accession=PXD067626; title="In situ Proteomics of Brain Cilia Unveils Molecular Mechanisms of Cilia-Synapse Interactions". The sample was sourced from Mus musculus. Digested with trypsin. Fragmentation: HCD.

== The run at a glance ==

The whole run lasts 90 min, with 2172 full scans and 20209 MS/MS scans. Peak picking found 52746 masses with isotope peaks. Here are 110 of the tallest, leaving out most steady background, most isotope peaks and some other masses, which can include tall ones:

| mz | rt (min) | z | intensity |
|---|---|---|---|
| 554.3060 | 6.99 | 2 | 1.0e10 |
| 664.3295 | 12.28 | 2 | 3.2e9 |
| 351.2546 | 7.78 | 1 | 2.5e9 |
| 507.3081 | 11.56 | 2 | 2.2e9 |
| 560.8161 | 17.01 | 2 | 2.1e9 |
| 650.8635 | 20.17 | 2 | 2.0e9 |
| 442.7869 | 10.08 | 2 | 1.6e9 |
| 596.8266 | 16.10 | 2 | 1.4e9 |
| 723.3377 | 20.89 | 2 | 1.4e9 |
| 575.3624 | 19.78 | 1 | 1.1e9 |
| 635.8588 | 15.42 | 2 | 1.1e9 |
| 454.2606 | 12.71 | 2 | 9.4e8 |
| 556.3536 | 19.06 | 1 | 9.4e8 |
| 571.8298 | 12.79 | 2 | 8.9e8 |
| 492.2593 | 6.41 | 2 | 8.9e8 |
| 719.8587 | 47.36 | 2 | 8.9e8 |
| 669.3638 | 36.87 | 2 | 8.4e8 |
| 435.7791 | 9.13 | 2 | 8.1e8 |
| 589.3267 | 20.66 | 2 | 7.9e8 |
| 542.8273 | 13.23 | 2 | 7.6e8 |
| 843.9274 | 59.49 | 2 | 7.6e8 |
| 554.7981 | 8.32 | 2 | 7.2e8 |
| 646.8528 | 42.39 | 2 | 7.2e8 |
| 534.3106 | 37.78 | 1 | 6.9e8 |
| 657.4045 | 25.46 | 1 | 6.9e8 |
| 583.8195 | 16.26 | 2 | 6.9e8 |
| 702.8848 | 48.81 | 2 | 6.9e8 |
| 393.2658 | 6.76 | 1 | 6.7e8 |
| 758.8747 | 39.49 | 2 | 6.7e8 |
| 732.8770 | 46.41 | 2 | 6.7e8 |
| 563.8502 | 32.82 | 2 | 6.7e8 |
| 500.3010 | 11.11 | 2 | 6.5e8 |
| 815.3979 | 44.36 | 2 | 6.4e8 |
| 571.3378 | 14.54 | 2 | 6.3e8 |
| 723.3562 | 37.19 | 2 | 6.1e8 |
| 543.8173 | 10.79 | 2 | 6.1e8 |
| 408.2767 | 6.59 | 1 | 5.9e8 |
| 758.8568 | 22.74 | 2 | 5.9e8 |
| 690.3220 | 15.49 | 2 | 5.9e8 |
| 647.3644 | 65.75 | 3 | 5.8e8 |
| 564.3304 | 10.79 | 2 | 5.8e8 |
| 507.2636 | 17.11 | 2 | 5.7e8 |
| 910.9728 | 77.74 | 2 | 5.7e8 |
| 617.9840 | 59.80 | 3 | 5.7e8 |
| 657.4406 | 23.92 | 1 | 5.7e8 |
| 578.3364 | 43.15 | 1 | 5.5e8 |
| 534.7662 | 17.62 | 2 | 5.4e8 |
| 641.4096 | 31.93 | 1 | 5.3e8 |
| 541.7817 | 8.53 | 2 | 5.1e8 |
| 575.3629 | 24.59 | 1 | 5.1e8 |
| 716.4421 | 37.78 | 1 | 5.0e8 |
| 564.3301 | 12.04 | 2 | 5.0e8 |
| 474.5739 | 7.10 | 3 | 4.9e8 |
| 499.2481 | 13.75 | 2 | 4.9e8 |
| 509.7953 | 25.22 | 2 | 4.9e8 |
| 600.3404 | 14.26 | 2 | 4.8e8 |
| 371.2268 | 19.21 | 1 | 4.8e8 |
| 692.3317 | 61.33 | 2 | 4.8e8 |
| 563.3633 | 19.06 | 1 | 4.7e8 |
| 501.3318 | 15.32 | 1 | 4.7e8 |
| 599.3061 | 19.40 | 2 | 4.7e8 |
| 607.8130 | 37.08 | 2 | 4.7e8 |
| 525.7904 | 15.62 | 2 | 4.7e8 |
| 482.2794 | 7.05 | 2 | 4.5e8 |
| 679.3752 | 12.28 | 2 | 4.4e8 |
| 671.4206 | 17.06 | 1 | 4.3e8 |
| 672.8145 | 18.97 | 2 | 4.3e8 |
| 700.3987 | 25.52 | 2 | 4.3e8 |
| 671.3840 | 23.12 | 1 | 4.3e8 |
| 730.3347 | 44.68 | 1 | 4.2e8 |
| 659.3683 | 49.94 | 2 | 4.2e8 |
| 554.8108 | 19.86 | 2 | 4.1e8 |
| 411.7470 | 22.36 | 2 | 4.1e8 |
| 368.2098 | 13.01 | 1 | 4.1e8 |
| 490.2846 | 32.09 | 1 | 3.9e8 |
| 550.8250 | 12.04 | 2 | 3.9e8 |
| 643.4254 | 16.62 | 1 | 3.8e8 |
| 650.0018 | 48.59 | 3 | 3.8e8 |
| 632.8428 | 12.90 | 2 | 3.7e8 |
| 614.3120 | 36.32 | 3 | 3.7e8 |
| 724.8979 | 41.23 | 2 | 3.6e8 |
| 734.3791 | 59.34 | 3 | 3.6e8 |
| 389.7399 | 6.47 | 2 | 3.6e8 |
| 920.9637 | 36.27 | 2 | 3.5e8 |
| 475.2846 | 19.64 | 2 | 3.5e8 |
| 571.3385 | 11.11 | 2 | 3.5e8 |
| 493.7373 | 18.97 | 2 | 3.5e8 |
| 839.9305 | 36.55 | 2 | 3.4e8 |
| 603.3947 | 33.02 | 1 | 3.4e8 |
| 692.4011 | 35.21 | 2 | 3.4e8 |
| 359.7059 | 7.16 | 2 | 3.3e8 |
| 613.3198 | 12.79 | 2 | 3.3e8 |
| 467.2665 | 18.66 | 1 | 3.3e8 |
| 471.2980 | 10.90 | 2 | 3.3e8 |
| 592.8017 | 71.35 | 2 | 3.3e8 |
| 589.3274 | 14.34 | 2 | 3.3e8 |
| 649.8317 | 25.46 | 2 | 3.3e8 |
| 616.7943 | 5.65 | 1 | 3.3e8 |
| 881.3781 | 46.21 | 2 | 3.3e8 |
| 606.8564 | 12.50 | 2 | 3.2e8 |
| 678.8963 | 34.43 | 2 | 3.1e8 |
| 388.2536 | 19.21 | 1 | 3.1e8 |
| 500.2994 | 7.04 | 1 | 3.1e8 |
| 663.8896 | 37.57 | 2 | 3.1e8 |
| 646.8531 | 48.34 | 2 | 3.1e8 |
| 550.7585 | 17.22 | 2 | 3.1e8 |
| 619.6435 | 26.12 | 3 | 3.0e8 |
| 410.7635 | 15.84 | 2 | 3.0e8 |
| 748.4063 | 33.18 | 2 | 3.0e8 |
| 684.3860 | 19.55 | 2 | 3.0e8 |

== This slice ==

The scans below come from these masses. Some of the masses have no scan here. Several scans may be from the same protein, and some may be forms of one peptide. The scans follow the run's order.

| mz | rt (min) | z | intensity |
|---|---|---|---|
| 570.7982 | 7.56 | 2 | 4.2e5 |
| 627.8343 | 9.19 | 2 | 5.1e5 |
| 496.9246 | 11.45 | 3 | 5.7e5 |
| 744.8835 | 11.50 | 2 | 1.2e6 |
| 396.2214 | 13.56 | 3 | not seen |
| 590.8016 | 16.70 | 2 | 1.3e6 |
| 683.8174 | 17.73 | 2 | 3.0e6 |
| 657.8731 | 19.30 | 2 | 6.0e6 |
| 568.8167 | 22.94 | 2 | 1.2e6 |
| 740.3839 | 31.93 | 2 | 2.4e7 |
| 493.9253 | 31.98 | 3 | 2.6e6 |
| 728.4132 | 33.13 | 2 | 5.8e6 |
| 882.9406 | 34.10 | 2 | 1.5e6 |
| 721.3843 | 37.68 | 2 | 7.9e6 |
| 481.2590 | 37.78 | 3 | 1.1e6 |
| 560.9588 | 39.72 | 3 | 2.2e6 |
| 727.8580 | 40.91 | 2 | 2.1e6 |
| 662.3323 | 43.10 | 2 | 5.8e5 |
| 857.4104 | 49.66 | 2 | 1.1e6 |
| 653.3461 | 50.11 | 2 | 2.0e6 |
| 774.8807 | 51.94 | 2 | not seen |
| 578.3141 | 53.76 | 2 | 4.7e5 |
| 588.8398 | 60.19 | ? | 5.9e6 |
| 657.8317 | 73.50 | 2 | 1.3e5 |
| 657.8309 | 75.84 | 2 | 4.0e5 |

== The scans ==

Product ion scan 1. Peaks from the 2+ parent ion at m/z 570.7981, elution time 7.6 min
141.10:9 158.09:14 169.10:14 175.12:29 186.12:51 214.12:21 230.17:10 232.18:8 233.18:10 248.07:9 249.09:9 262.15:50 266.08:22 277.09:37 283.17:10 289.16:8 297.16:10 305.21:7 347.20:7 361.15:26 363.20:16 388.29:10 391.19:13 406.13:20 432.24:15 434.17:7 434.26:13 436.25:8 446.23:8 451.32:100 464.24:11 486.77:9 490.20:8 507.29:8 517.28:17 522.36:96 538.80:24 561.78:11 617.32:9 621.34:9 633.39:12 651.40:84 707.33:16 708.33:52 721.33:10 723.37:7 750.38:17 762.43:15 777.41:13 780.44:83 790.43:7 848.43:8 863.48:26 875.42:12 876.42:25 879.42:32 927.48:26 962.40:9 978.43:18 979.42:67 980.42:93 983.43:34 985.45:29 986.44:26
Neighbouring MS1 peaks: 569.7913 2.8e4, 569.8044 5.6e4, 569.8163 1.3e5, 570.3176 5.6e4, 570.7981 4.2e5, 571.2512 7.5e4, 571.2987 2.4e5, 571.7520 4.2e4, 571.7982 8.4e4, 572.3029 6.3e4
Peak identities:
- 451.32: y1 +K[TMTpro]
- 522.36: y2 +A
- 651.40: y3 +E
- 780.44: y4 +E
- 927.48: y5 +M[Oxidation]
- 464.24: y5(2+)
- 214.12: b2 +NV
- 361.15: b3 +M[Oxidation]
- 490.20: b4 +E
- 633.39: y3-H2O
- 762.43: y4-H2O
- 863.48: y5-CH4SO
- 432.24: y5-CH4SO(2+)
- 297.16: b3-CH4SO
- 186.12: a2
- 538.80: precursor-CH4SO(2+)
- 406.13: int(M[Oxidation]EE)
- 305.21: cleaved tag
Peptide call: NVM[Oxidation]EEAK[TMTpro] [99%]
Source protein: Coatomer subunit beta' (Copb2, O55029)

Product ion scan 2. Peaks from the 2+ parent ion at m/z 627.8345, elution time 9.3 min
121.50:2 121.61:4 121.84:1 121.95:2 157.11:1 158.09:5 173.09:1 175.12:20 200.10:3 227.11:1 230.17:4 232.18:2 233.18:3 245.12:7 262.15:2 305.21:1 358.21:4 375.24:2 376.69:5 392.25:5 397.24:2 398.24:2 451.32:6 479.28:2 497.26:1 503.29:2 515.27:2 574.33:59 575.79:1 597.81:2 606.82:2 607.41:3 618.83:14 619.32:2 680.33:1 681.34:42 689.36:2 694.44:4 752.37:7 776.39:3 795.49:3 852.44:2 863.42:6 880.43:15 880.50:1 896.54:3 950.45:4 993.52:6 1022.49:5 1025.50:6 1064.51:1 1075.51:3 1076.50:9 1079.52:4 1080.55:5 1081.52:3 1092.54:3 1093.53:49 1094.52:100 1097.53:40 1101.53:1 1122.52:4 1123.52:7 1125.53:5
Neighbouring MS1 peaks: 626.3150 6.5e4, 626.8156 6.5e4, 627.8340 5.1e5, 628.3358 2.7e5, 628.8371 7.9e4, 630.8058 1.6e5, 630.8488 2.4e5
Peak identities:
- 175.12: y1 +R
- 262.15: y2 +S
- 375.24: y3 +L
- 503.29: y4 +Q
- 574.33: y5 +A
- 689.36: y6 +D
- 776.39: y7 +S
- 863.42: y8 +S
- 392.25: b1 +[TMTpro]-S
- 479.28: b2 +S
- 681.34: b4 +SD
- 752.37: b5 +A
- 880.43: b6 +Q
- 993.52: b7 +L
- 1080.55: b8 +S
- 157.11: y1-H2O
- 158.09: y1-NH3
- 245.12: y2-NH3
- 358.21: y3-NH3
- 852.44: a6
- 618.83: precursor-H2O(2+)
- 619.32: precursor-NH3(2+)
- 200.10: int(AQ)
- 305.21: cleaved tag
Peptide call: [TMTpro]-SSSDAQLSR [99%]
Source protein: TBC1 domain family, member 22B (Tbc1d22b, Q80VE5)

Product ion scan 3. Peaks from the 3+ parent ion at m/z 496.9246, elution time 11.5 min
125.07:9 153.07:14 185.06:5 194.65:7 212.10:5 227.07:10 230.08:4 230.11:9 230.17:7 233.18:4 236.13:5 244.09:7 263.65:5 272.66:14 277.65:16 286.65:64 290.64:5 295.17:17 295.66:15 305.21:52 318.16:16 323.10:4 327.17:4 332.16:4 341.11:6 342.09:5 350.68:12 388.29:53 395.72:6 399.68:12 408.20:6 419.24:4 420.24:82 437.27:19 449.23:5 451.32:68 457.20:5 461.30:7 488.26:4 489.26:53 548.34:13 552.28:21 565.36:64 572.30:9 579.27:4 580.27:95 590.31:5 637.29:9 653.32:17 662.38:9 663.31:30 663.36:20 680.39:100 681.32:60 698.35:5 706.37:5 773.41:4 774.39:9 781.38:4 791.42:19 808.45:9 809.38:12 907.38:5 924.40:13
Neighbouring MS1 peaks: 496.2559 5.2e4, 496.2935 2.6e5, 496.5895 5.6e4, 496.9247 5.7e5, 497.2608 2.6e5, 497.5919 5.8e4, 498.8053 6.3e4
Peak identities:
- 451.32: y1 +K[TMTpro]
- 565.36: y2 +N
- 680.39: y3 +D
- 808.45: y4 +Q
- 420.24: b1 +[TMTpro]-D
- 580.27: b2 +C[Carbamidomethyl]
- 681.32: b3 +T
- 809.38: b4 +Q
- 924.40: b5 +D
- 548.34: y2-NH3
- 662.38: y3-H2O
- 663.36: y3-NH3
- 791.42: y4-NH3
- 395.72: y4-H2O(2+)
- 663.31: b3-H2O
- 907.38: b5-NH3
- 552.28: a2
- 653.32: a3
- 781.38: a4
- 212.10: int(TQ-H2O)
- 230.08: int(DN)
- 230.11: int(TQ)
- 244.09: int(QD)
- 305.21: cleaved tag
Peptide call: [TMTpro]-DC[Carbamidomethyl]TQDNK[TMTpro] [99%]
Source protein: Protein-tyrosine kinase 2-beta (Ptk2b, Q9QVP9)

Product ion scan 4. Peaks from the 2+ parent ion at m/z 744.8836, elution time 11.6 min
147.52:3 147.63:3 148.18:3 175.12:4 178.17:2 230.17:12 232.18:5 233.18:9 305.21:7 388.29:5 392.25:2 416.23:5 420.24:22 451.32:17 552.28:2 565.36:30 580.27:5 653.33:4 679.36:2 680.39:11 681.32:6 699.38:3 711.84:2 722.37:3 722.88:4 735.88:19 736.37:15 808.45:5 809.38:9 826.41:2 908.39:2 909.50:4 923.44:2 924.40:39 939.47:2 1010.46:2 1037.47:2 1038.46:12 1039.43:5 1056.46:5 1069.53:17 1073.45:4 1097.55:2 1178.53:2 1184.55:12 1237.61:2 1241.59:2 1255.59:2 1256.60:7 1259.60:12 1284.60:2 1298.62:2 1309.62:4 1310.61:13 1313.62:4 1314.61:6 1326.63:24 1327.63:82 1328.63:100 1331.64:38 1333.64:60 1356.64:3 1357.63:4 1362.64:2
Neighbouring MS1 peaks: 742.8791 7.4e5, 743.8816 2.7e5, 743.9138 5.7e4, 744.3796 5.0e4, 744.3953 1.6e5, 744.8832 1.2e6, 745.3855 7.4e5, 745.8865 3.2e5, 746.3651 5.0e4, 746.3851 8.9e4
Same neutral mass as scan 3, at another charge and at about the same time. Recurring here: that scan's b2, b3, b4, b5, y1, y2, y3 and y4.
Peak identities:
- 451.32: y1 +K[TMTpro]
- 565.36: y2 +N
- 680.39: y3 +D
- 808.45: y4 +Q
- 909.50: y5 +T
- 1069.53: y6 +C[Carbamidomethyl]
- 420.24: b1 +[TMTpro]-D
- 580.27: b2 +C[Carbamidomethyl]
- 681.32: b3 +T
- 809.38: b4 +Q
- 924.40: b5 +D
- 392.25: a1
- 552.28: a2
- 653.33: a3
- 735.88: precursor-H2O(2+)
- 736.37: precursor-NH3(2+)
- 305.21: cleaved tag
Peptide call: [TMTpro]-DC[Carbamidomethyl]TQDNK[TMTpro] [99%]
Source protein: Protein-tyrosine kinase 2-beta (Ptk2b, Q9QVP9)

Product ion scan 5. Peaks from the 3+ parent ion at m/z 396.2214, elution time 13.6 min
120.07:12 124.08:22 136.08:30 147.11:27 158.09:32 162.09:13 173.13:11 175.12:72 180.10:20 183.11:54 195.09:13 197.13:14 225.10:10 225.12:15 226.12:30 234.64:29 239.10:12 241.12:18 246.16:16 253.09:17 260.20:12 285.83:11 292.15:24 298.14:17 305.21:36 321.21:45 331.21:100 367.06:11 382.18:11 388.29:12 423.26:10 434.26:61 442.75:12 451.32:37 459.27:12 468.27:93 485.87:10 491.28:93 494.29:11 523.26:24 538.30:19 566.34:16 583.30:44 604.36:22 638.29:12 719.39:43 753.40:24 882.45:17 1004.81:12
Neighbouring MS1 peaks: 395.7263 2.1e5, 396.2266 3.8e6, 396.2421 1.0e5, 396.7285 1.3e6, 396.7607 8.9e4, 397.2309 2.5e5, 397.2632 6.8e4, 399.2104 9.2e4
Peak identities:
- 175.12: y1 +R
- 331.21: y3 +GV
- 468.27: y4 +H
- 234.64: y4(2+)
- 583.30: y5 +D
- 292.15: y5(2+)
- 753.40: y7 +GI
- 434.26: b1 +[TMTpro]-E
- 491.28: b2 +G
- 604.36: b3 +I
- 719.39: b4 +D
- 158.09: y1-NH3
- 195.09: int(HG)
- 225.10: int(DH-CO)
- 253.09: int(DH)
- 305.21: cleaved tag
Peptide call: [TMTpro]-EGIDHGVR [99%]
Source protein: Isoform 4 of Mitochondrial adenyl nucleotide antiporter SLC25A25 (Slc25a25, A2ASZ8-4)

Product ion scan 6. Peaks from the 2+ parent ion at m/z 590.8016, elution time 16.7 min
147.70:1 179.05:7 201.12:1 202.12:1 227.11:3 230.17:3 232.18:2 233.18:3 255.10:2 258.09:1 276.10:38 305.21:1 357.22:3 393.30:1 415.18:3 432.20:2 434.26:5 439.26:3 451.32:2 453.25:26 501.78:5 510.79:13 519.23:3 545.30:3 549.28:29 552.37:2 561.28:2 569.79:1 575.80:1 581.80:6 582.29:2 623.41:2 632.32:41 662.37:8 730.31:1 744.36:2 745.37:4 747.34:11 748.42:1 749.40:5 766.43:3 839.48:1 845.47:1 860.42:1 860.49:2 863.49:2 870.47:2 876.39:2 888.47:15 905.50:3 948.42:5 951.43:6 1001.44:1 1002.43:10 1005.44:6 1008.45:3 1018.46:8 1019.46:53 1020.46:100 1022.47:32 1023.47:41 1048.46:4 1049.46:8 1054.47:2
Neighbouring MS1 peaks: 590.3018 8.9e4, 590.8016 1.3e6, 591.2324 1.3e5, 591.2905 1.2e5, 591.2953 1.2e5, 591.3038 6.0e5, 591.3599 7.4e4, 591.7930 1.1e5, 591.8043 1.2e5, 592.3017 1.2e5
Peak identities:
- 179.05: y1 +C[Carbamidomethyl]
- 276.10: y2 +P
- 432.20: y3 +R
- 519.23: y4 +S
- 632.32: y5 +I
- 747.34: y6 +D
- 434.26: b1 +[TMTpro]-E
- 549.28: b2 +D
- 662.37: b3 +I
- 749.40: b4 +S
- 905.50: b5 +R
- 453.25: b5(2+)
- 501.78: b6(2+) +P
- 258.09: y2-H2O
- 415.18: y3-NH3
- 730.31: y6-NH3
- 888.47: b5-NH3
- 581.80: precursor-H2O(2+)
- 582.29: precursor-NH3(2+)
- 357.22: int(ISR)
- 305.21: cleaved tag
Peptide call: [TMTpro]-EDISRPC[Carbamidomethyl] [99%]
Source protein: NMDA receptor synaptonuclear signaling and neuronal migration factor (Nsmf, Q99NF2)

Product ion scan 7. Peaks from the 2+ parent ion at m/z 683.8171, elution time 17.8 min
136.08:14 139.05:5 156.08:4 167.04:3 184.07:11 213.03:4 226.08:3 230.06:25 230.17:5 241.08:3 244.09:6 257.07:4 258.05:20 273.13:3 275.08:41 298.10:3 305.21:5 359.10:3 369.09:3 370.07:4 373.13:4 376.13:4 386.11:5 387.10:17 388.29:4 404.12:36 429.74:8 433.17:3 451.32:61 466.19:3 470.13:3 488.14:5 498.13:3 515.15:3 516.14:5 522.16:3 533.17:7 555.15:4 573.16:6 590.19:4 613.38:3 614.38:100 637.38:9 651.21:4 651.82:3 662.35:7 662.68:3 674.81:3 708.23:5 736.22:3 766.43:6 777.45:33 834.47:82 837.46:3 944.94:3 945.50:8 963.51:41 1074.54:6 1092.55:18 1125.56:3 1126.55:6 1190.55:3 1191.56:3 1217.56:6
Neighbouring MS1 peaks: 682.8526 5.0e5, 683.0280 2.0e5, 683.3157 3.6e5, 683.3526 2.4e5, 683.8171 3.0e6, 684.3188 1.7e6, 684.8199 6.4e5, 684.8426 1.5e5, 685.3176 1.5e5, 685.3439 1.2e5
Peak identities:
- 451.32: y1 +K[TMTpro]
- 614.38: y2 +Y
- 777.45: y3 +Y
- 834.47: y4 +G
- 963.51: y5 +E
- 1092.55: y6 +E
- 275.08: b2 +C[Carbamidomethyl]N
- 404.12: b3 +E
- 533.17: b4 +E
- 590.19: b5 +G
- 945.50: y5-H2O
- 1074.54: y6-H2O
- 257.07: b2-H2O
- 258.05: b2-NH3
- 386.11: b3-H2O
- 387.10: b3-NH3
- 515.15: b4-H2O
- 516.14: b4-NH3
- 573.16: b5-NH3
- 736.22: b6-NH3
- 376.13: a3
- 674.81: precursor-H2O(2+)
- 226.08: int(NE-H2O)
- 244.09: int(NE)
- 373.13: int(NEE)
- 136.08: immonium Y
- 305.21: cleaved tag
Peptide call: C[Carbamidomethyl]NEEGYYK[TMTpro] [99%]
Source protein: Testican-1 (Spock1, Q62288)

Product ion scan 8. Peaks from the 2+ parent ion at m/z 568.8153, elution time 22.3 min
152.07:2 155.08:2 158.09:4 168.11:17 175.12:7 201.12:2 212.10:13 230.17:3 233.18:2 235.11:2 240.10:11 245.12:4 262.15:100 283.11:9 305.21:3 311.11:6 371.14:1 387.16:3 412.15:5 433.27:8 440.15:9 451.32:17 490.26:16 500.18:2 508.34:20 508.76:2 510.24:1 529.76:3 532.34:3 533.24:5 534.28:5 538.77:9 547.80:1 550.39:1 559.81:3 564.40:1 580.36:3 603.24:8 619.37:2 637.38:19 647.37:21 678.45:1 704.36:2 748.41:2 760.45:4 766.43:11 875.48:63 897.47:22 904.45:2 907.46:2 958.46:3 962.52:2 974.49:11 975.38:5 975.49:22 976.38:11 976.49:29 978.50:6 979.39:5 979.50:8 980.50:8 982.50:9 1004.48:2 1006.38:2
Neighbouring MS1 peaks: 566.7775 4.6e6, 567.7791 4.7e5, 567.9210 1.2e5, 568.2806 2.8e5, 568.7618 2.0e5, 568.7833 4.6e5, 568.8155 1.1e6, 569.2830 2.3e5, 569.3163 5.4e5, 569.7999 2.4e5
Peak identities:
- 175.12: y1 +R
- 262.15: y2 +S
- 490.26: y4 +LD
- 704.36: y6 +VD
- 433.27: b1 +[TMTpro]-Q
- 532.34: b2 +V
- 647.37: b3 +D
- 760.45: b4 +L
- 875.48: b5 +D
- 962.52: b6 +S
- 158.09: y1-NH3
- 245.12: y2-NH3
- 619.37: a3
- 559.81: precursor-H2O(2+)
- 305.21: cleaved tag
Peptide call: [TMTpro]-QVDLDSR [99%]
Source protein: E3 ubiquitin-protein ligase MYCBP2 (Mycbp2, Q7TPH6)

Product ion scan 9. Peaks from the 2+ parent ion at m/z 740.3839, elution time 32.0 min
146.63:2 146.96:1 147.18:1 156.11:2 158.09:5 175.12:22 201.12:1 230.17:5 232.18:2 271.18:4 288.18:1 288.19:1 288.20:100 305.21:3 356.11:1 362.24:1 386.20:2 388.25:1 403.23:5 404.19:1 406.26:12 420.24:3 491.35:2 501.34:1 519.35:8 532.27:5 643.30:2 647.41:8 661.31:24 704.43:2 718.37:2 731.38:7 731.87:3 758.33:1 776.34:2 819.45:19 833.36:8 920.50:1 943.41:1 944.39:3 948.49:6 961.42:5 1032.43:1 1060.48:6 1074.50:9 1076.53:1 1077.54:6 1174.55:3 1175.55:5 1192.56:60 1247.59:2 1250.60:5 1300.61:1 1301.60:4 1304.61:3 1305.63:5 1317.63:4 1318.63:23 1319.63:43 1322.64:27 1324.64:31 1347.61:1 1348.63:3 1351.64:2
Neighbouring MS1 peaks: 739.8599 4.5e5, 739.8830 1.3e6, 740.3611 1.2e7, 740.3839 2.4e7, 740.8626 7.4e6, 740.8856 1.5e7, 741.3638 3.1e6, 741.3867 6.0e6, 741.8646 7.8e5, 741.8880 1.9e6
Peak identities:
- 175.12: y1 +R
- 288.20: y2 +L
- 403.23: y3 +D
- 532.27: y4 +E
- 661.31: y5 +E
- 776.34: y6 +D
- 833.36: y7 +G
- 961.42: y8 +Q
- 1074.50: y9 +I
- 406.26: b1 +[TMTpro]-T
- 519.35: b2 +I
- 647.41: b3 +Q
- 704.43: b4 +G
- 819.45: b5 +D
- 948.49: b6 +E
- 1077.54: b7 +E
- 1192.56: b8 +D
- 158.09: y1-NH3
- 271.18: y2-NH3
- 386.20: y3-NH3
- 643.30: y5-H2O
- 758.33: y6-H2O
- 943.41: y8-H2O
- 944.39: y8-NH3
- 501.34: b2-H2O
- 1174.55: b8-H2O
- 491.35: a2
- 920.50: a6
- 731.38: precursor-H2O(2+)
- 731.87: precursor-NH3(2+)
- 305.21: cleaved tag
Peptide call: [TMTpro]-TIQGDEEDLR [99%]
Source protein: Alpha-soluble NSF attachment protein (Napa, Q9DB05)

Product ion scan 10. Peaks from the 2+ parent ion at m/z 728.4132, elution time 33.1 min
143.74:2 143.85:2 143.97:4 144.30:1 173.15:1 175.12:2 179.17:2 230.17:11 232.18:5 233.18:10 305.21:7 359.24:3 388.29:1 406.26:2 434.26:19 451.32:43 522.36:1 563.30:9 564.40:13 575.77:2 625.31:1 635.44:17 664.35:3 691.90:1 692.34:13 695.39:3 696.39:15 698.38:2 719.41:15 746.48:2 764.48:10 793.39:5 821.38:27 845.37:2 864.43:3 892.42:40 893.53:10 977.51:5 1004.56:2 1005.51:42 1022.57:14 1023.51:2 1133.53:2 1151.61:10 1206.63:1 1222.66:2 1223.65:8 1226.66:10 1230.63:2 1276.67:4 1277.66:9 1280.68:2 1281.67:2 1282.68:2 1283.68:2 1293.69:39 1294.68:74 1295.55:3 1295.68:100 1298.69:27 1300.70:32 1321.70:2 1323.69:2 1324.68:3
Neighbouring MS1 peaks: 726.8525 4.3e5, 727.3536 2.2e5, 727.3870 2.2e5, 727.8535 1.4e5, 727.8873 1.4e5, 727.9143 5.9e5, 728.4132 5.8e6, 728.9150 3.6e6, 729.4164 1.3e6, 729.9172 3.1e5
Peak identities:
- 451.32: y1 +K[TMTpro]
- 564.40: y2 +I
- 635.44: y3 +A
- 764.48: y4 +E
- 893.53: y5 +E
- 1022.57: y6 +E
- 434.26: b1 +[TMTpro]-E
- 563.30: b2 +E
- 692.34: b3 +E
- 821.38: b4 +E
- 892.42: b5 +A
- 1005.51: b6 +I
- 746.48: y4-H2O
- 1004.56: y6-H2O
- 406.26: a1
- 664.35: a3
- 793.39: a4
- 864.43: a5
- 977.51: a6
- 719.41: precursor-H2O(2+)
- 305.21: cleaved tag
Peptide call: [TMTpro]-EEEEAIK[TMTpro] [95%]
Source protein: E3 ubiquitin-protein ligase MYCBP2 (Mycbp2, Q7TPH6) (or a close relative)

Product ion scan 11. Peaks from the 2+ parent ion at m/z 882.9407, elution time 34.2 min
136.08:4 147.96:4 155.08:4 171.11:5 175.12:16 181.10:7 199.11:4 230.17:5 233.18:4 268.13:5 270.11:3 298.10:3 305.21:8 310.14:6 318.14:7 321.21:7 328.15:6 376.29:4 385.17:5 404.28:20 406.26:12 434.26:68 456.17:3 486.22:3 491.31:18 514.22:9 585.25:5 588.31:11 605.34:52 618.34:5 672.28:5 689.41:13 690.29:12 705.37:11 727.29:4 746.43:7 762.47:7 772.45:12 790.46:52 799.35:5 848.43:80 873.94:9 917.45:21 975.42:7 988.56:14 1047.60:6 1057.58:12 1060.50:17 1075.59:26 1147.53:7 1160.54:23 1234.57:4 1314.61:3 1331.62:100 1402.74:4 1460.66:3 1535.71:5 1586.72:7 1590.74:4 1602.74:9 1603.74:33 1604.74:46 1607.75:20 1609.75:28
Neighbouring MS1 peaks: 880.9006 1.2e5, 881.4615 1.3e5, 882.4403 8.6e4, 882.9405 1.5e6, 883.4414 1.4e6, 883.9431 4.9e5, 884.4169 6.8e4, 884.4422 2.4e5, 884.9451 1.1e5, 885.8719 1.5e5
Peak identities:
- 175.12: y1 +R
- 605.34: y5
- 848.43: y8 +GGE
- 1060.50: y10 +PD
- 1147.53: y11 +S
- 1234.57: y12 +S
- 1331.62: y13 +P
- 434.26: b1 +[TMTpro]-E
- 618.34: b3 +PS
- 705.37: b4 +S
- 917.45: b6 +PD
- 1160.54: b9 +GGE
- 1314.61: b11 +PG
- 588.31: y5-NH3
- 406.26: a1
- 873.94: precursor-H2O(2+)
- 155.08: int(PG)
- 270.11: int(PDG)
- 318.14: int(PGY)
- 456.17: int(PDGGE)
- 136.08: immonium Y
- 305.21: cleaved tag
Peptide call: [TMTpro]-EPSSPDGGEPGYIR [99%]
Source protein: Phospholipid-transporting ATPase ABCA3 (Abca3, Q8R420)

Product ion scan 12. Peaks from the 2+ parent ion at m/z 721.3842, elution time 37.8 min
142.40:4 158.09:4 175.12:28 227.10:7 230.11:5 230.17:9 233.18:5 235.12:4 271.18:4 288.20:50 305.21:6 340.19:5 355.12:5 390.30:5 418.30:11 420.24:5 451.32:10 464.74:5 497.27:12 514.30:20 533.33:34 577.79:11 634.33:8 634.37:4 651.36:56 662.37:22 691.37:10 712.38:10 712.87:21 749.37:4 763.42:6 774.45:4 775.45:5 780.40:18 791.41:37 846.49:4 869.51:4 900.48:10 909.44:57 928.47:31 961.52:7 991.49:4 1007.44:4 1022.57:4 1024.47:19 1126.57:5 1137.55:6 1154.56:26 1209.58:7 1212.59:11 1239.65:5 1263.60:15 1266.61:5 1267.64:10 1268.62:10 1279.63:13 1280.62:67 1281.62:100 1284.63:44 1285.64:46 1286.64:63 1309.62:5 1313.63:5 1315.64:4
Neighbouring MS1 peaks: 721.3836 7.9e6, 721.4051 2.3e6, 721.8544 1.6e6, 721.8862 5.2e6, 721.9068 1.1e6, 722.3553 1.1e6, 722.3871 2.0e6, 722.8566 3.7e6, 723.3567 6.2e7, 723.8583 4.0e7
Peak identities:
- 175.12: y1 +R
- 288.20: y2 +L
- 514.30: y4 +PE
- 651.36: y5 +H
- 780.40: y6 +E
- 909.44: y7 +E
- 1024.47: y8 +D
- 418.30: b1 +[TMTpro]-L
- 533.33: b2 +D
- 662.37: b3 +E
- 791.41: b4 +E
- 928.47: b5 +H
- 464.74: b5(2+)
- 1154.56: b7 +PE
- 577.79: b7(2+)
- 634.33: b8(2+) +L
- 158.09: y1-NH3
- 271.18: y2-NH3
- 497.27: y4-NH3
- 1007.44: y8-NH3
- 390.30: a1
- 634.37: a3
- 763.42: a4
- 900.48: a5
- 1126.57: a7
- 712.38: precursor-H2O(2+)
- 712.87: precursor-NH3(2+)
- 227.10: int(PE)
- 235.12: int(HP)
- 340.19: int(PEL)
- 305.21: cleaved tag
Peptide call: [TMTpro]-LDEEHPELR [99%]
Source protein: Secernin-1 (Scrn1, Q9CZC8)

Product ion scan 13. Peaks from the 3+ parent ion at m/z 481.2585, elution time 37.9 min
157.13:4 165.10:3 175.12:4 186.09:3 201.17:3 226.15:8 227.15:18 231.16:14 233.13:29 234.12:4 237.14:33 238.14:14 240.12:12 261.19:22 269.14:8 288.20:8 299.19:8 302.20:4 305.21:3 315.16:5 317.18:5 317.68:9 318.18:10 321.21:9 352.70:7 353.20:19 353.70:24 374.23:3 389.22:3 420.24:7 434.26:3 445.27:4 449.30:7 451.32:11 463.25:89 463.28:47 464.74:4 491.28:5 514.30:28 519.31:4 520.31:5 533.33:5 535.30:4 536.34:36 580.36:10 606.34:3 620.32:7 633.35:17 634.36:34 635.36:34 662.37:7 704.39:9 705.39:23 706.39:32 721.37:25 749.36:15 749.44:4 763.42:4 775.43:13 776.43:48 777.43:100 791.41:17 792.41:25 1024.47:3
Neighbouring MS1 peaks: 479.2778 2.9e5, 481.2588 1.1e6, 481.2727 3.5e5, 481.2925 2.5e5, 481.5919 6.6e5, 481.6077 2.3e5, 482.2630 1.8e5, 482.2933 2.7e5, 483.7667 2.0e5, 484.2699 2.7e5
The same neutral mass as scan 12, at another charge and at about the same time. Recurring here: scan 12's b2, b3, b4, b5(2+), y1, y2, y4 and y8.
Peak identities:
- 175.12: y1 +R
- 288.20: y2 +L
- 514.30: y4 +PE
- 1024.47: y8
- 533.33: b2 +[TMTpro]-LD
- 662.37: b3 +E
- 791.41: b4 +E
- 464.74: b5(2+) +H
- 633.35: y5-H2O
- 317.18: y5-H2O(2+)
- 763.42: a4
- 305.21: cleaved tag
Peptide call: [TMTpro]-LDEEHPELR [90%]
Source protein: Secernin-1 (Scrn1, Q9CZC8)

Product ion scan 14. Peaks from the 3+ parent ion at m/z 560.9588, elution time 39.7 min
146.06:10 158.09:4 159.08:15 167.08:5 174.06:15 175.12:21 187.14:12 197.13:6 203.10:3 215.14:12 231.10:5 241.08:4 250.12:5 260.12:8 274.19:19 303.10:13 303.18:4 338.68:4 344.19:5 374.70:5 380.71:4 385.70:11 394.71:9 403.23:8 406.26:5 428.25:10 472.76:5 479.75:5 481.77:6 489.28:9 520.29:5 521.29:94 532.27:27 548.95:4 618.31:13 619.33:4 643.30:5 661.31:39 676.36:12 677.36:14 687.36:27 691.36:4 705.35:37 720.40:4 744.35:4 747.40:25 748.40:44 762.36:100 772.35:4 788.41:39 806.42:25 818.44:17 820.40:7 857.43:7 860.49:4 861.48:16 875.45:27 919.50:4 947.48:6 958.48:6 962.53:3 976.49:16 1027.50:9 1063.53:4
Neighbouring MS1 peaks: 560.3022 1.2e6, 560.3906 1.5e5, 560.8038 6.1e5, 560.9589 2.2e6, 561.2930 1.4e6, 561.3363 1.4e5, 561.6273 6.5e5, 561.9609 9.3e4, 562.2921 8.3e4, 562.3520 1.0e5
Peak identities:
- 175.12: y1 +R
- 274.19: y2 +V
- 403.23: y3 +E
- 532.27: y4 +E
- 661.31: y5 +E
- 762.36: y6 +T
- 875.45: y7 +L
- 976.49: y8 +T
- 1063.53: y9 +S
- 406.26: b1 +[TMTpro]-T
- 521.29: b2 +D
- 806.42: b5 +PST
- 919.50: b6 +L
- 158.09: y1-NH3
- 643.30: y5-H2O
- 744.35: y6-H2O
- 857.43: y7-H2O
- 958.48: y8-H2O
- 479.75: y8-H2O(2+)
- 687.36: b4-H2O
- 788.41: b5-H2O
- 187.14: int(TL-CO)
- 197.13: int(TL-H2O)
- 203.10: int(TE-CO)
- 215.14: int(TL)
- 231.10: int(TE)
Peptide call: [TMTpro]-TDPSTLTEEEVR [99%]
Source protein: Monofunctional C1-tetrahydrofolate synthase, mitochondrial (Mthfd1l, Q3V3R1)

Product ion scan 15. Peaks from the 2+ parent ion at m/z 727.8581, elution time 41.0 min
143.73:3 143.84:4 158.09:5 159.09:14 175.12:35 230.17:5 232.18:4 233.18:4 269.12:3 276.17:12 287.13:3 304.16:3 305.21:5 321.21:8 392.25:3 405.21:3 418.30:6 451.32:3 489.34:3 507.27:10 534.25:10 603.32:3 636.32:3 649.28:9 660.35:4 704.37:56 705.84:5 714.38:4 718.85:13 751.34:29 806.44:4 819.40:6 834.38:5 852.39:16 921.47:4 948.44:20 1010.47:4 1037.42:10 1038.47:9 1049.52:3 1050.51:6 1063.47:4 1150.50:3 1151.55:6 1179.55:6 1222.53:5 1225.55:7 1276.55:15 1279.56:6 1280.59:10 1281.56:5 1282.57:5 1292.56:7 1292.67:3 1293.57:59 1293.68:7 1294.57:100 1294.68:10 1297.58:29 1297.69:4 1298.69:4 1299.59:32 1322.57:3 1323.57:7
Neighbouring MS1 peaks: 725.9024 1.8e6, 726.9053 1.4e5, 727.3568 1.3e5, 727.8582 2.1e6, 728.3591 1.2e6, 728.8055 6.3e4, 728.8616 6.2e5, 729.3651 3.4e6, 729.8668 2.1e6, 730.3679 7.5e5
Peak identities:
- 175.12: y1 +R
- 304.16: y2 +E
- 603.32: y4 +WI
- 704.37: y5 +T
- 819.40: y6 +D
- 948.44: y7 +E
- 1063.47: y8 +D
- 392.25: b1 +[TMTpro]-S
- 507.27: b2 +D
- 636.32: b3 +E
- 751.34: b4 +D
- 852.39: b5 +T
- 1038.47: b6 +W
- 1151.55: b7 +I
- 1280.59: b8 +E
- 158.09: y1-NH3
- 287.13: y2-NH3
- 834.38: b5-H2O
- 1010.47: a6
- 718.85: precursor-H2O(2+)
- 159.09: immonium W
- 305.21: cleaved tag
Peptide call: [TMTpro]-SDEDTWIER [99%]
Source protein: Neurobeachin like 1 (Nbeal1, E9PYP2)

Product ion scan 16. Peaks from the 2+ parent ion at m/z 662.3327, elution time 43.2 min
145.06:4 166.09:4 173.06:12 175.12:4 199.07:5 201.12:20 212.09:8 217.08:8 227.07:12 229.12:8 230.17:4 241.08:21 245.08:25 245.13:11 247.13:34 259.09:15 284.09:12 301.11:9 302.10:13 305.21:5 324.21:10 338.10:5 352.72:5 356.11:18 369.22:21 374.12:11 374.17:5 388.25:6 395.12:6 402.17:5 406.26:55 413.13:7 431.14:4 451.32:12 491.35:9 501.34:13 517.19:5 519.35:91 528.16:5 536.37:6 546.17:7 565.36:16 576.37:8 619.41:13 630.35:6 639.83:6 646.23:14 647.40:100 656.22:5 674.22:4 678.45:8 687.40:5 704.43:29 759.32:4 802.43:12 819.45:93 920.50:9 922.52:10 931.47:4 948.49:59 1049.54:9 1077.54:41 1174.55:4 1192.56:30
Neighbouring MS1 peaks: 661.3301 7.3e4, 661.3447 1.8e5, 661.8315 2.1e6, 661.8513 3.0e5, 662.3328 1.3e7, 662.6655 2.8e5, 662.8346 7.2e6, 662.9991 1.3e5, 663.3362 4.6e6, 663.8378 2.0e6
Against scan 9, this peptide measures about 156.10 Da lighter. The peaks in common include that scan's b1, b2, b3, b4, b5, b6, b7 and b8. Shifted by that mass: scan 9's y3 to 247.13 (y2 here).
Peak identities:
- 247.13: y2 +DL
- 406.26: b1 +[TMTpro]-T
- 519.35: b2 +I
- 647.40: b3 +Q
- 704.43: b4 +G
- 819.45: b5 +D
- 948.49: b6 +E
- 1077.54: b7 +E
- 1192.56: b8 +D
- 229.12: y2-H2O
- 501.34: b2-H2O
- 687.40: b4-NH3
- 802.43: b5-NH3
- 931.47: b6-NH3
- 1174.55: b8-H2O
- 491.35: a2
- 619.41: a3
- 920.50: a6
- 1049.54: a7
- 145.06: int(GD-CO)
- 173.06: int(GD)
- 217.08: int(DE-CO)
- 227.07: int(DE-H2O)
- 241.08: int(EE-H2O)
- 245.08: int(DE)
- 259.09: int(EE)
- 284.09: int(GDE-H2O)
- 301.11: int(QGD)
- 302.10: int(GDE)
- 356.11: int(DEE-H2O)
- 374.12: int(DEE)
- 431.14: int(GDEE)
- 305.21: cleaved tag
Peptide call: [TMTpro]-TIQGDEEDL [99%]
Source protein: Alpha-soluble NSF attachment protein (Napa, Q9DB05)

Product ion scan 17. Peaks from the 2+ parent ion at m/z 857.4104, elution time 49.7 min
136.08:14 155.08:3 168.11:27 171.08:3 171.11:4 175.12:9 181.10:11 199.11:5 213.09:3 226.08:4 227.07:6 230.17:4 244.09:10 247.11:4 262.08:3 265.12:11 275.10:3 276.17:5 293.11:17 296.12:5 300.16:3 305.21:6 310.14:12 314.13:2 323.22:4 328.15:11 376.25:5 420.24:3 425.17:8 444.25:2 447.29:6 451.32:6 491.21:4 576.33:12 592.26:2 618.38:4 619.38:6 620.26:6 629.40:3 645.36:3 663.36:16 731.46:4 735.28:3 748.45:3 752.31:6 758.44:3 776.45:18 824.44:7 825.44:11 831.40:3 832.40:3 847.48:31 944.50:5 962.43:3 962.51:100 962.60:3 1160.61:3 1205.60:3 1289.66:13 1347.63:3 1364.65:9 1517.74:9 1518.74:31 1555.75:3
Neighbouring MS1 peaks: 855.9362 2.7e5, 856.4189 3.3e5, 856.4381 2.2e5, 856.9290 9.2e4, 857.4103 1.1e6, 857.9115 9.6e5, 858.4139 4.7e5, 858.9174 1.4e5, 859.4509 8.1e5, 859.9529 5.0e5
Peak identities:
- 425.17: y3 +YEN
- 752.31: y6 +PTE
- 376.25: b1 +[TMTpro]-A
- 447.29: b2 +A
- 576.33: b3 +E
- 663.36: b4 +S
- 776.45: b5 +L
- 847.48: b6 +A
- 962.51: b7 +D
- 1160.61: b9 +PT
- 1289.66: b10 +E
- 244.09: y2-H2O
- 735.28: y6-NH3
- 645.36: b4-H2O
- 758.44: b5-H2O
- 944.50: b7-H2O
- 748.45: a5
- 171.11: int(PT-CO)
- 181.10: int(PT-H2O)
- 199.11: int(PT)
- 213.09: int(DP)
- 265.12: int(EY-CO)
- 275.10: int(EY-H2O)
- 293.11: int(EY)
- 296.12: int(DPT-H2O)
- 300.16: int(LAD)
- 310.14: int(PTE-H2O)
- 314.13: int(DPT)
- 328.15: int(PTE)
- 491.21: int(PTEY)
- 620.26: int(PTEYE)
- 136.08: immonium Y
- 305.21: cleaved tag
Peptide call: [TMTpro]-AAESLADPTEYEN [99%]
Source protein: Coatomer subunit beta' (Copb2, O55029)

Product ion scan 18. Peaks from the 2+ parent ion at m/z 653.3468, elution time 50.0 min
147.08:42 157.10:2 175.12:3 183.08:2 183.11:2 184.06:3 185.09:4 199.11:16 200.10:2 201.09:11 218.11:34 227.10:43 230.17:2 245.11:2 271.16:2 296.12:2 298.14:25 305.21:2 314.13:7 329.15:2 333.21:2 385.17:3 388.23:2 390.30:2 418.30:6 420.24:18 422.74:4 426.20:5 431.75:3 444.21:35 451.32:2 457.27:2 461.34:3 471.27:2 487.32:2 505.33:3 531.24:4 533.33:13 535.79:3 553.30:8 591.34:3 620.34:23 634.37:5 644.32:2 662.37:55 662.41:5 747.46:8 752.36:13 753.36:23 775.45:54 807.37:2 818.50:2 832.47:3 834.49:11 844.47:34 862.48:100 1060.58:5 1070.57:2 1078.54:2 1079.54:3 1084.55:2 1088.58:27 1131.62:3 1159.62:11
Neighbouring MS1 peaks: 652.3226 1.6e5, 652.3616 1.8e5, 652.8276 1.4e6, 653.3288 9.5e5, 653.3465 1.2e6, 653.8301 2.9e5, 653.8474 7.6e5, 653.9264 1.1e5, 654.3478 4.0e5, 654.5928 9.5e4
Peak identities:
- 147.08: y1 +Q
- 218.11: y2 +A
- 444.21: y4 +PE
- 531.24: y5 +S
- 644.32: y6 +L
- 420.24: b1 +[TMTpro]-D
- 533.33: b2 +I
- 662.37: b3 +E
- 775.45: b4 +L
- 862.48: b5 +S
- 1088.58: b7 +PE
- 1159.62: b8 +A
- 200.10: y2-H2O
- 201.09: y2-NH3
- 329.15: y3-H2O
- 426.20: y4-H2O
- 844.47: b5-H2O
- 1070.57: b7-H2O
- 505.33: a2
- 634.37: a3
- 747.46: a4
- 834.49: a5
- 1060.58: a7
- 1131.62: a8
- 157.10: int(SP-CO)
- 185.09: int(SP)
- 199.11: int(PE-CO)
- 227.10: int(PE)
- 296.12: int(SPE-H2O)
- 298.14: int(PEA)
- 314.13: int(SPE)
- 385.17: int(SPEA)
- 305.21: cleaved tag
Peptide call: [TMTpro]-DIELSPEAQ [99%]
Source protein: Monofunctional C1-tetrahydrofolate synthase, mitochondrial (Mthfd1l, Q3V3R1)

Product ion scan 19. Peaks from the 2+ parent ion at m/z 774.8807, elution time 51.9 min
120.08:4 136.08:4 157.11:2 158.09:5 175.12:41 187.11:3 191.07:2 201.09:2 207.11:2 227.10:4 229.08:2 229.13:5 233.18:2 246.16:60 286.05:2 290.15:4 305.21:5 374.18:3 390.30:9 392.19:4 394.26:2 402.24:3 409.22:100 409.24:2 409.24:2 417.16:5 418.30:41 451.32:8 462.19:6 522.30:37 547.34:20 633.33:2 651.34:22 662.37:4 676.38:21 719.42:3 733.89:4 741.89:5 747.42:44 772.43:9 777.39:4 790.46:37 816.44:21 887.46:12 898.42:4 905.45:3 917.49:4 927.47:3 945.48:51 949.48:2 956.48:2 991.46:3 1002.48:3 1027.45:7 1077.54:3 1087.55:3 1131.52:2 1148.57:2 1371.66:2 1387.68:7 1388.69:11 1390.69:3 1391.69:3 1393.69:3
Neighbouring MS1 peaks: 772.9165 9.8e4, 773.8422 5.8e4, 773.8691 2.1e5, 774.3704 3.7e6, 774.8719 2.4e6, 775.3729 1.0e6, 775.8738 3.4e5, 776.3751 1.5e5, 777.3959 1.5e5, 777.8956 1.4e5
Peak identities:
- 175.12: y1 +R
- 246.16: y2 +A
- 409.22: y3 +Y
- 522.30: y4 +I
- 651.34: y5 +E
- 418.30: b1 +[TMTpro]-I
- 547.34: b2 +E
- 676.38: b3 +E
- 747.42: b4 +A
- 898.42: b5 +C[Trioxidation]
- 1027.45: b6 +E
- 157.11: y1-H2O
- 158.09: y1-NH3
- 229.13: y2-NH3
- 392.19: y3-NH3
- 633.33: y5-H2O
- 390.30: a1
- 719.42: a4
- 201.09: int(EA)
- 136.08: immonium Y
- 305.21: cleaved tag
Peptide call: [TMTpro]-IEEAC[Trioxidation]EIYAR [90%]
Source protein: Alpha-soluble NSF attachment protein (Napa, Q9DB05)

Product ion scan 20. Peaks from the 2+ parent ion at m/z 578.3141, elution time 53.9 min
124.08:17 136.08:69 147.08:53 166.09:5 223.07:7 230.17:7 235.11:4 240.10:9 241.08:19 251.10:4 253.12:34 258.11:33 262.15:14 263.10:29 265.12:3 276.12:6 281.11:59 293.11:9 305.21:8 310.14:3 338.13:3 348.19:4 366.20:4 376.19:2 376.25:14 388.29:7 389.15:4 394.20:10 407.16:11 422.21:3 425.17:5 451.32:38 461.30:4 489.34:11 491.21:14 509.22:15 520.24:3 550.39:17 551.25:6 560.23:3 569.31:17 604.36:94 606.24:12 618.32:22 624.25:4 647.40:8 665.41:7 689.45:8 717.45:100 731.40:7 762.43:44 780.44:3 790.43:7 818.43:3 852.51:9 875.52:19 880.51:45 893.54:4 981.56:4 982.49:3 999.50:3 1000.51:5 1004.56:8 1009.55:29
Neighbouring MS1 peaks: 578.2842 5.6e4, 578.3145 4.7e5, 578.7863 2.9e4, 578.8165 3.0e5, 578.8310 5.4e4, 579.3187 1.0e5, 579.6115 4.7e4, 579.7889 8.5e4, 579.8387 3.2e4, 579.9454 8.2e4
Peak identities:
- 147.08: y1 +Q
- 276.12: y2 +E
- 376.25: b1 +[TMTpro]-A
- 489.34: b2 +I
- 604.36: b3 +D
- 717.45: b4 +I
- 880.51: b5 +Y
- 1009.55: b6 +E
- 258.11: y2-H2O
- 689.45: a4
- 852.51: a5
- 981.56: a6
- 569.31: precursor-H2O(2+)
- 265.12: int(YE-CO)
- 293.11: int(YE)
- 136.08: immonium Y
- 305.21: cleaved tag
Peptide call: [TMTpro]-AIDIYEQ [98%]
Source protein: Alpha-soluble NSF attachment protein (Napa, Q9DB05)

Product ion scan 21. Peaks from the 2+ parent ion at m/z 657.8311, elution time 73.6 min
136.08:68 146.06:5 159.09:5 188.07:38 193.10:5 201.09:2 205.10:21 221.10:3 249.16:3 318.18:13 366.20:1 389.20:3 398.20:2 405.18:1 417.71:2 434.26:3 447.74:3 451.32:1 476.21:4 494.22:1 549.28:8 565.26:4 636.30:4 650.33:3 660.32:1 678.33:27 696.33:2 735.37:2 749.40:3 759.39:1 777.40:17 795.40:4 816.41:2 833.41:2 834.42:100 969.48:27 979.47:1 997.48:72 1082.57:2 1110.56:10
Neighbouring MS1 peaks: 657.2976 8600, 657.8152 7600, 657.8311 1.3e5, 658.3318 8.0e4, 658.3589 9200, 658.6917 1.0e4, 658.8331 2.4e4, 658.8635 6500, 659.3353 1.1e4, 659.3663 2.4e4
Peak identities:
- 205.10: y1 +W
- 318.18: y2 +I
- 434.26: b1 +[TMTpro]-E
- 549.28: b2 +D
- 678.33: b3 +E
- 777.40: b4 +V
- 834.42: b5 +G
- 997.48: b6 +Y
- 1110.56: b7 +I
- 660.32: b3-H2O
- 759.39: b4-H2O
- 816.41: b5-H2O
- 979.47: b6-H2O
- 650.33: a3
- 749.40: a4
- 969.48: a6
- 1082.57: a7
- 136.08: immonium Y
- 159.09: immonium W
Peptide call: [TMTpro]-EDEVGYIW [98%]
Source protein: Testican-1 (Spock1, Q62288)

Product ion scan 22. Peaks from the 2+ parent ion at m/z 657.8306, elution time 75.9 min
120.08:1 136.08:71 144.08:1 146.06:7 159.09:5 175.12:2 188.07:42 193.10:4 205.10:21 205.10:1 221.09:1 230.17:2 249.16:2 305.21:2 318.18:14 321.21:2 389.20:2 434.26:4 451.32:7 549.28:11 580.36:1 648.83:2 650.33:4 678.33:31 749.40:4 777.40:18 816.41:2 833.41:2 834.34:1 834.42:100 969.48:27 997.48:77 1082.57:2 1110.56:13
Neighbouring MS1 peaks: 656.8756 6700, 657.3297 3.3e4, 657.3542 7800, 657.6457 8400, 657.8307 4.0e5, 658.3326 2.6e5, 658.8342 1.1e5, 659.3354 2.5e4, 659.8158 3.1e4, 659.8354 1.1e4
Same precursor as scan 21, but 2 min later. Shared peaks include scan 21's b2, b3, b4, b5, b6, b7, y1 and y2.
Peak identities:
- 205.10: y1 +W
- 318.18: y2 +I
- 434.26: b1 +[TMTpro]-E
- 549.28: b2 +D
- 678.33: b3 +E
- 777.40: b4 +V
- 834.42: b5 +G
- 997.48: b6 +Y
- 1110.56: b7 +I
- 816.41: b5-H2O
- 650.33: a3
- 749.40: a4
- 969.48: a6
- 1082.57: a7
- 648.83: precursor-H2O(2+)
- 193.10: int(GY-CO)
- 221.09: int(GY)
- 136.08: immonium Y
- 159.09: immonium W
- 305.21: cleaved tag
Peptide call: [TMTpro]-EDEVGYIW [98%]
Source protein: Testican-1 (Spock1, Q62288)

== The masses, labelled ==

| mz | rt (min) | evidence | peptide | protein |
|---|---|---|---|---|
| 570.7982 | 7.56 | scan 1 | NVM[Oxidation]EEAK[TMTpro] | Copb2 |
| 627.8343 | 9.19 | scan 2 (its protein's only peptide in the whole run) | [TMTpro]-SSSDAQLSR | Tbc1d22b (rests on one peptide) |
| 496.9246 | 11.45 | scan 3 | [TMTpro]-DC[Carbamidomethyl]TQDNK[TMTpro] | Ptk2b |
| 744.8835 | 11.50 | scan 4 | [TMTpro]-DC[Carbamidomethyl]TQDNK[TMTpro] | Ptk2b |
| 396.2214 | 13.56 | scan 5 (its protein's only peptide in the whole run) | [TMTpro]-EGIDHGVR | Slc25a25 (rests on one peptide) |
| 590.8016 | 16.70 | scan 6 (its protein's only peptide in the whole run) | [TMTpro]-EDISRPC[Carbamidomethyl] | Nsmf (rests on one peptide) |
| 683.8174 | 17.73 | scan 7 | C[Carbamidomethyl]NEEGYYK[TMTpro] | Spock1 |
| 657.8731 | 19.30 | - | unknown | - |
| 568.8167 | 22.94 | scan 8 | [TMTpro]-QVDLDSR | Mycbp2 |
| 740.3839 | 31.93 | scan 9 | [TMTpro]-TIQGDEEDLR | Napa |
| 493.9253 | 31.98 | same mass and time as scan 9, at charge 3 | [TMTpro]-TIQGDEEDLR | Napa |
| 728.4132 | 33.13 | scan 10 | [TMTpro]-EEEEAIK[TMTpro] | Mycbp2 (or a close relative) |
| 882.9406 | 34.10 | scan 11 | [TMTpro]-EPSSPDGGEPGYIR | Abca3 |
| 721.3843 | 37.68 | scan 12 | [TMTpro]-LDEEHPELR | Scrn1 |
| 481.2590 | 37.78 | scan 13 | [TMTpro]-LDEEHPELR | Scrn1 |
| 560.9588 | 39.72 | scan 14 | [TMTpro]-TDPSTLTEEEVR | Mthfd1l |
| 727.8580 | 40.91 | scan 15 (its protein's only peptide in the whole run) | [TMTpro]-SDEDTWIER | Nbeal1 (rests on one peptide) |
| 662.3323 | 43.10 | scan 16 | [TMTpro]-TIQGDEEDL | Napa |
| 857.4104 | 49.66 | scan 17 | [TMTpro]-AAESLADPTEYEN | Copb2 |
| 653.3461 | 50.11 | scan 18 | [TMTpro]-DIELSPEAQ | Mthfd1l |
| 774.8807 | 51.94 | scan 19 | [TMTpro]-IEEAC[Trioxidation]EIYAR | Napa |
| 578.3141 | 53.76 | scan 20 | [TMTpro]-AIDIYEQ | Napa |
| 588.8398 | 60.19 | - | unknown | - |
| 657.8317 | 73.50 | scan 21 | [TMTpro]-EDEVGYIW | Spock1 |
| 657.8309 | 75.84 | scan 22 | [TMTpro]-EDEVGYIW | Spock1 |

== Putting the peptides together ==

- Scans 1 and 17: 2 peptides of Coatomer subunit beta' (Copb2, O55029). These scans cover residues 784-796 and 834-840 of its 905 residues.
- Scans 7, 21 and 22: 2 peptides of Testican-1 (Spock1, Q62288). These scans cover residues 340-347 and 435-442 of its 442 residues.
- Scans 8 and 10: 2 peptides of E3 ubiquitin-protein ligase MYCBP2 (Mycbp2, Q7TPH6). These scans cover residues 3899-3905 and 4376-4382 of its 4749 residues. 1 of the peptides could also come from a close relative.
- Scans 9, 16, 19 and 20: 4 peptides of Alpha-soluble NSF attachment protein (Napa, Q9DB05). These scans cover residues 38-47, 181-187 and 286-295 of its 295 residues.
- Scans 14 and 18: 2 peptides of Monofunctional C1-tetrahydrofolate synthase, mitochondrial (Mthfd1l, Q3V3R1). These scans cover residues 547-558 and 880-888 of its 977 residues.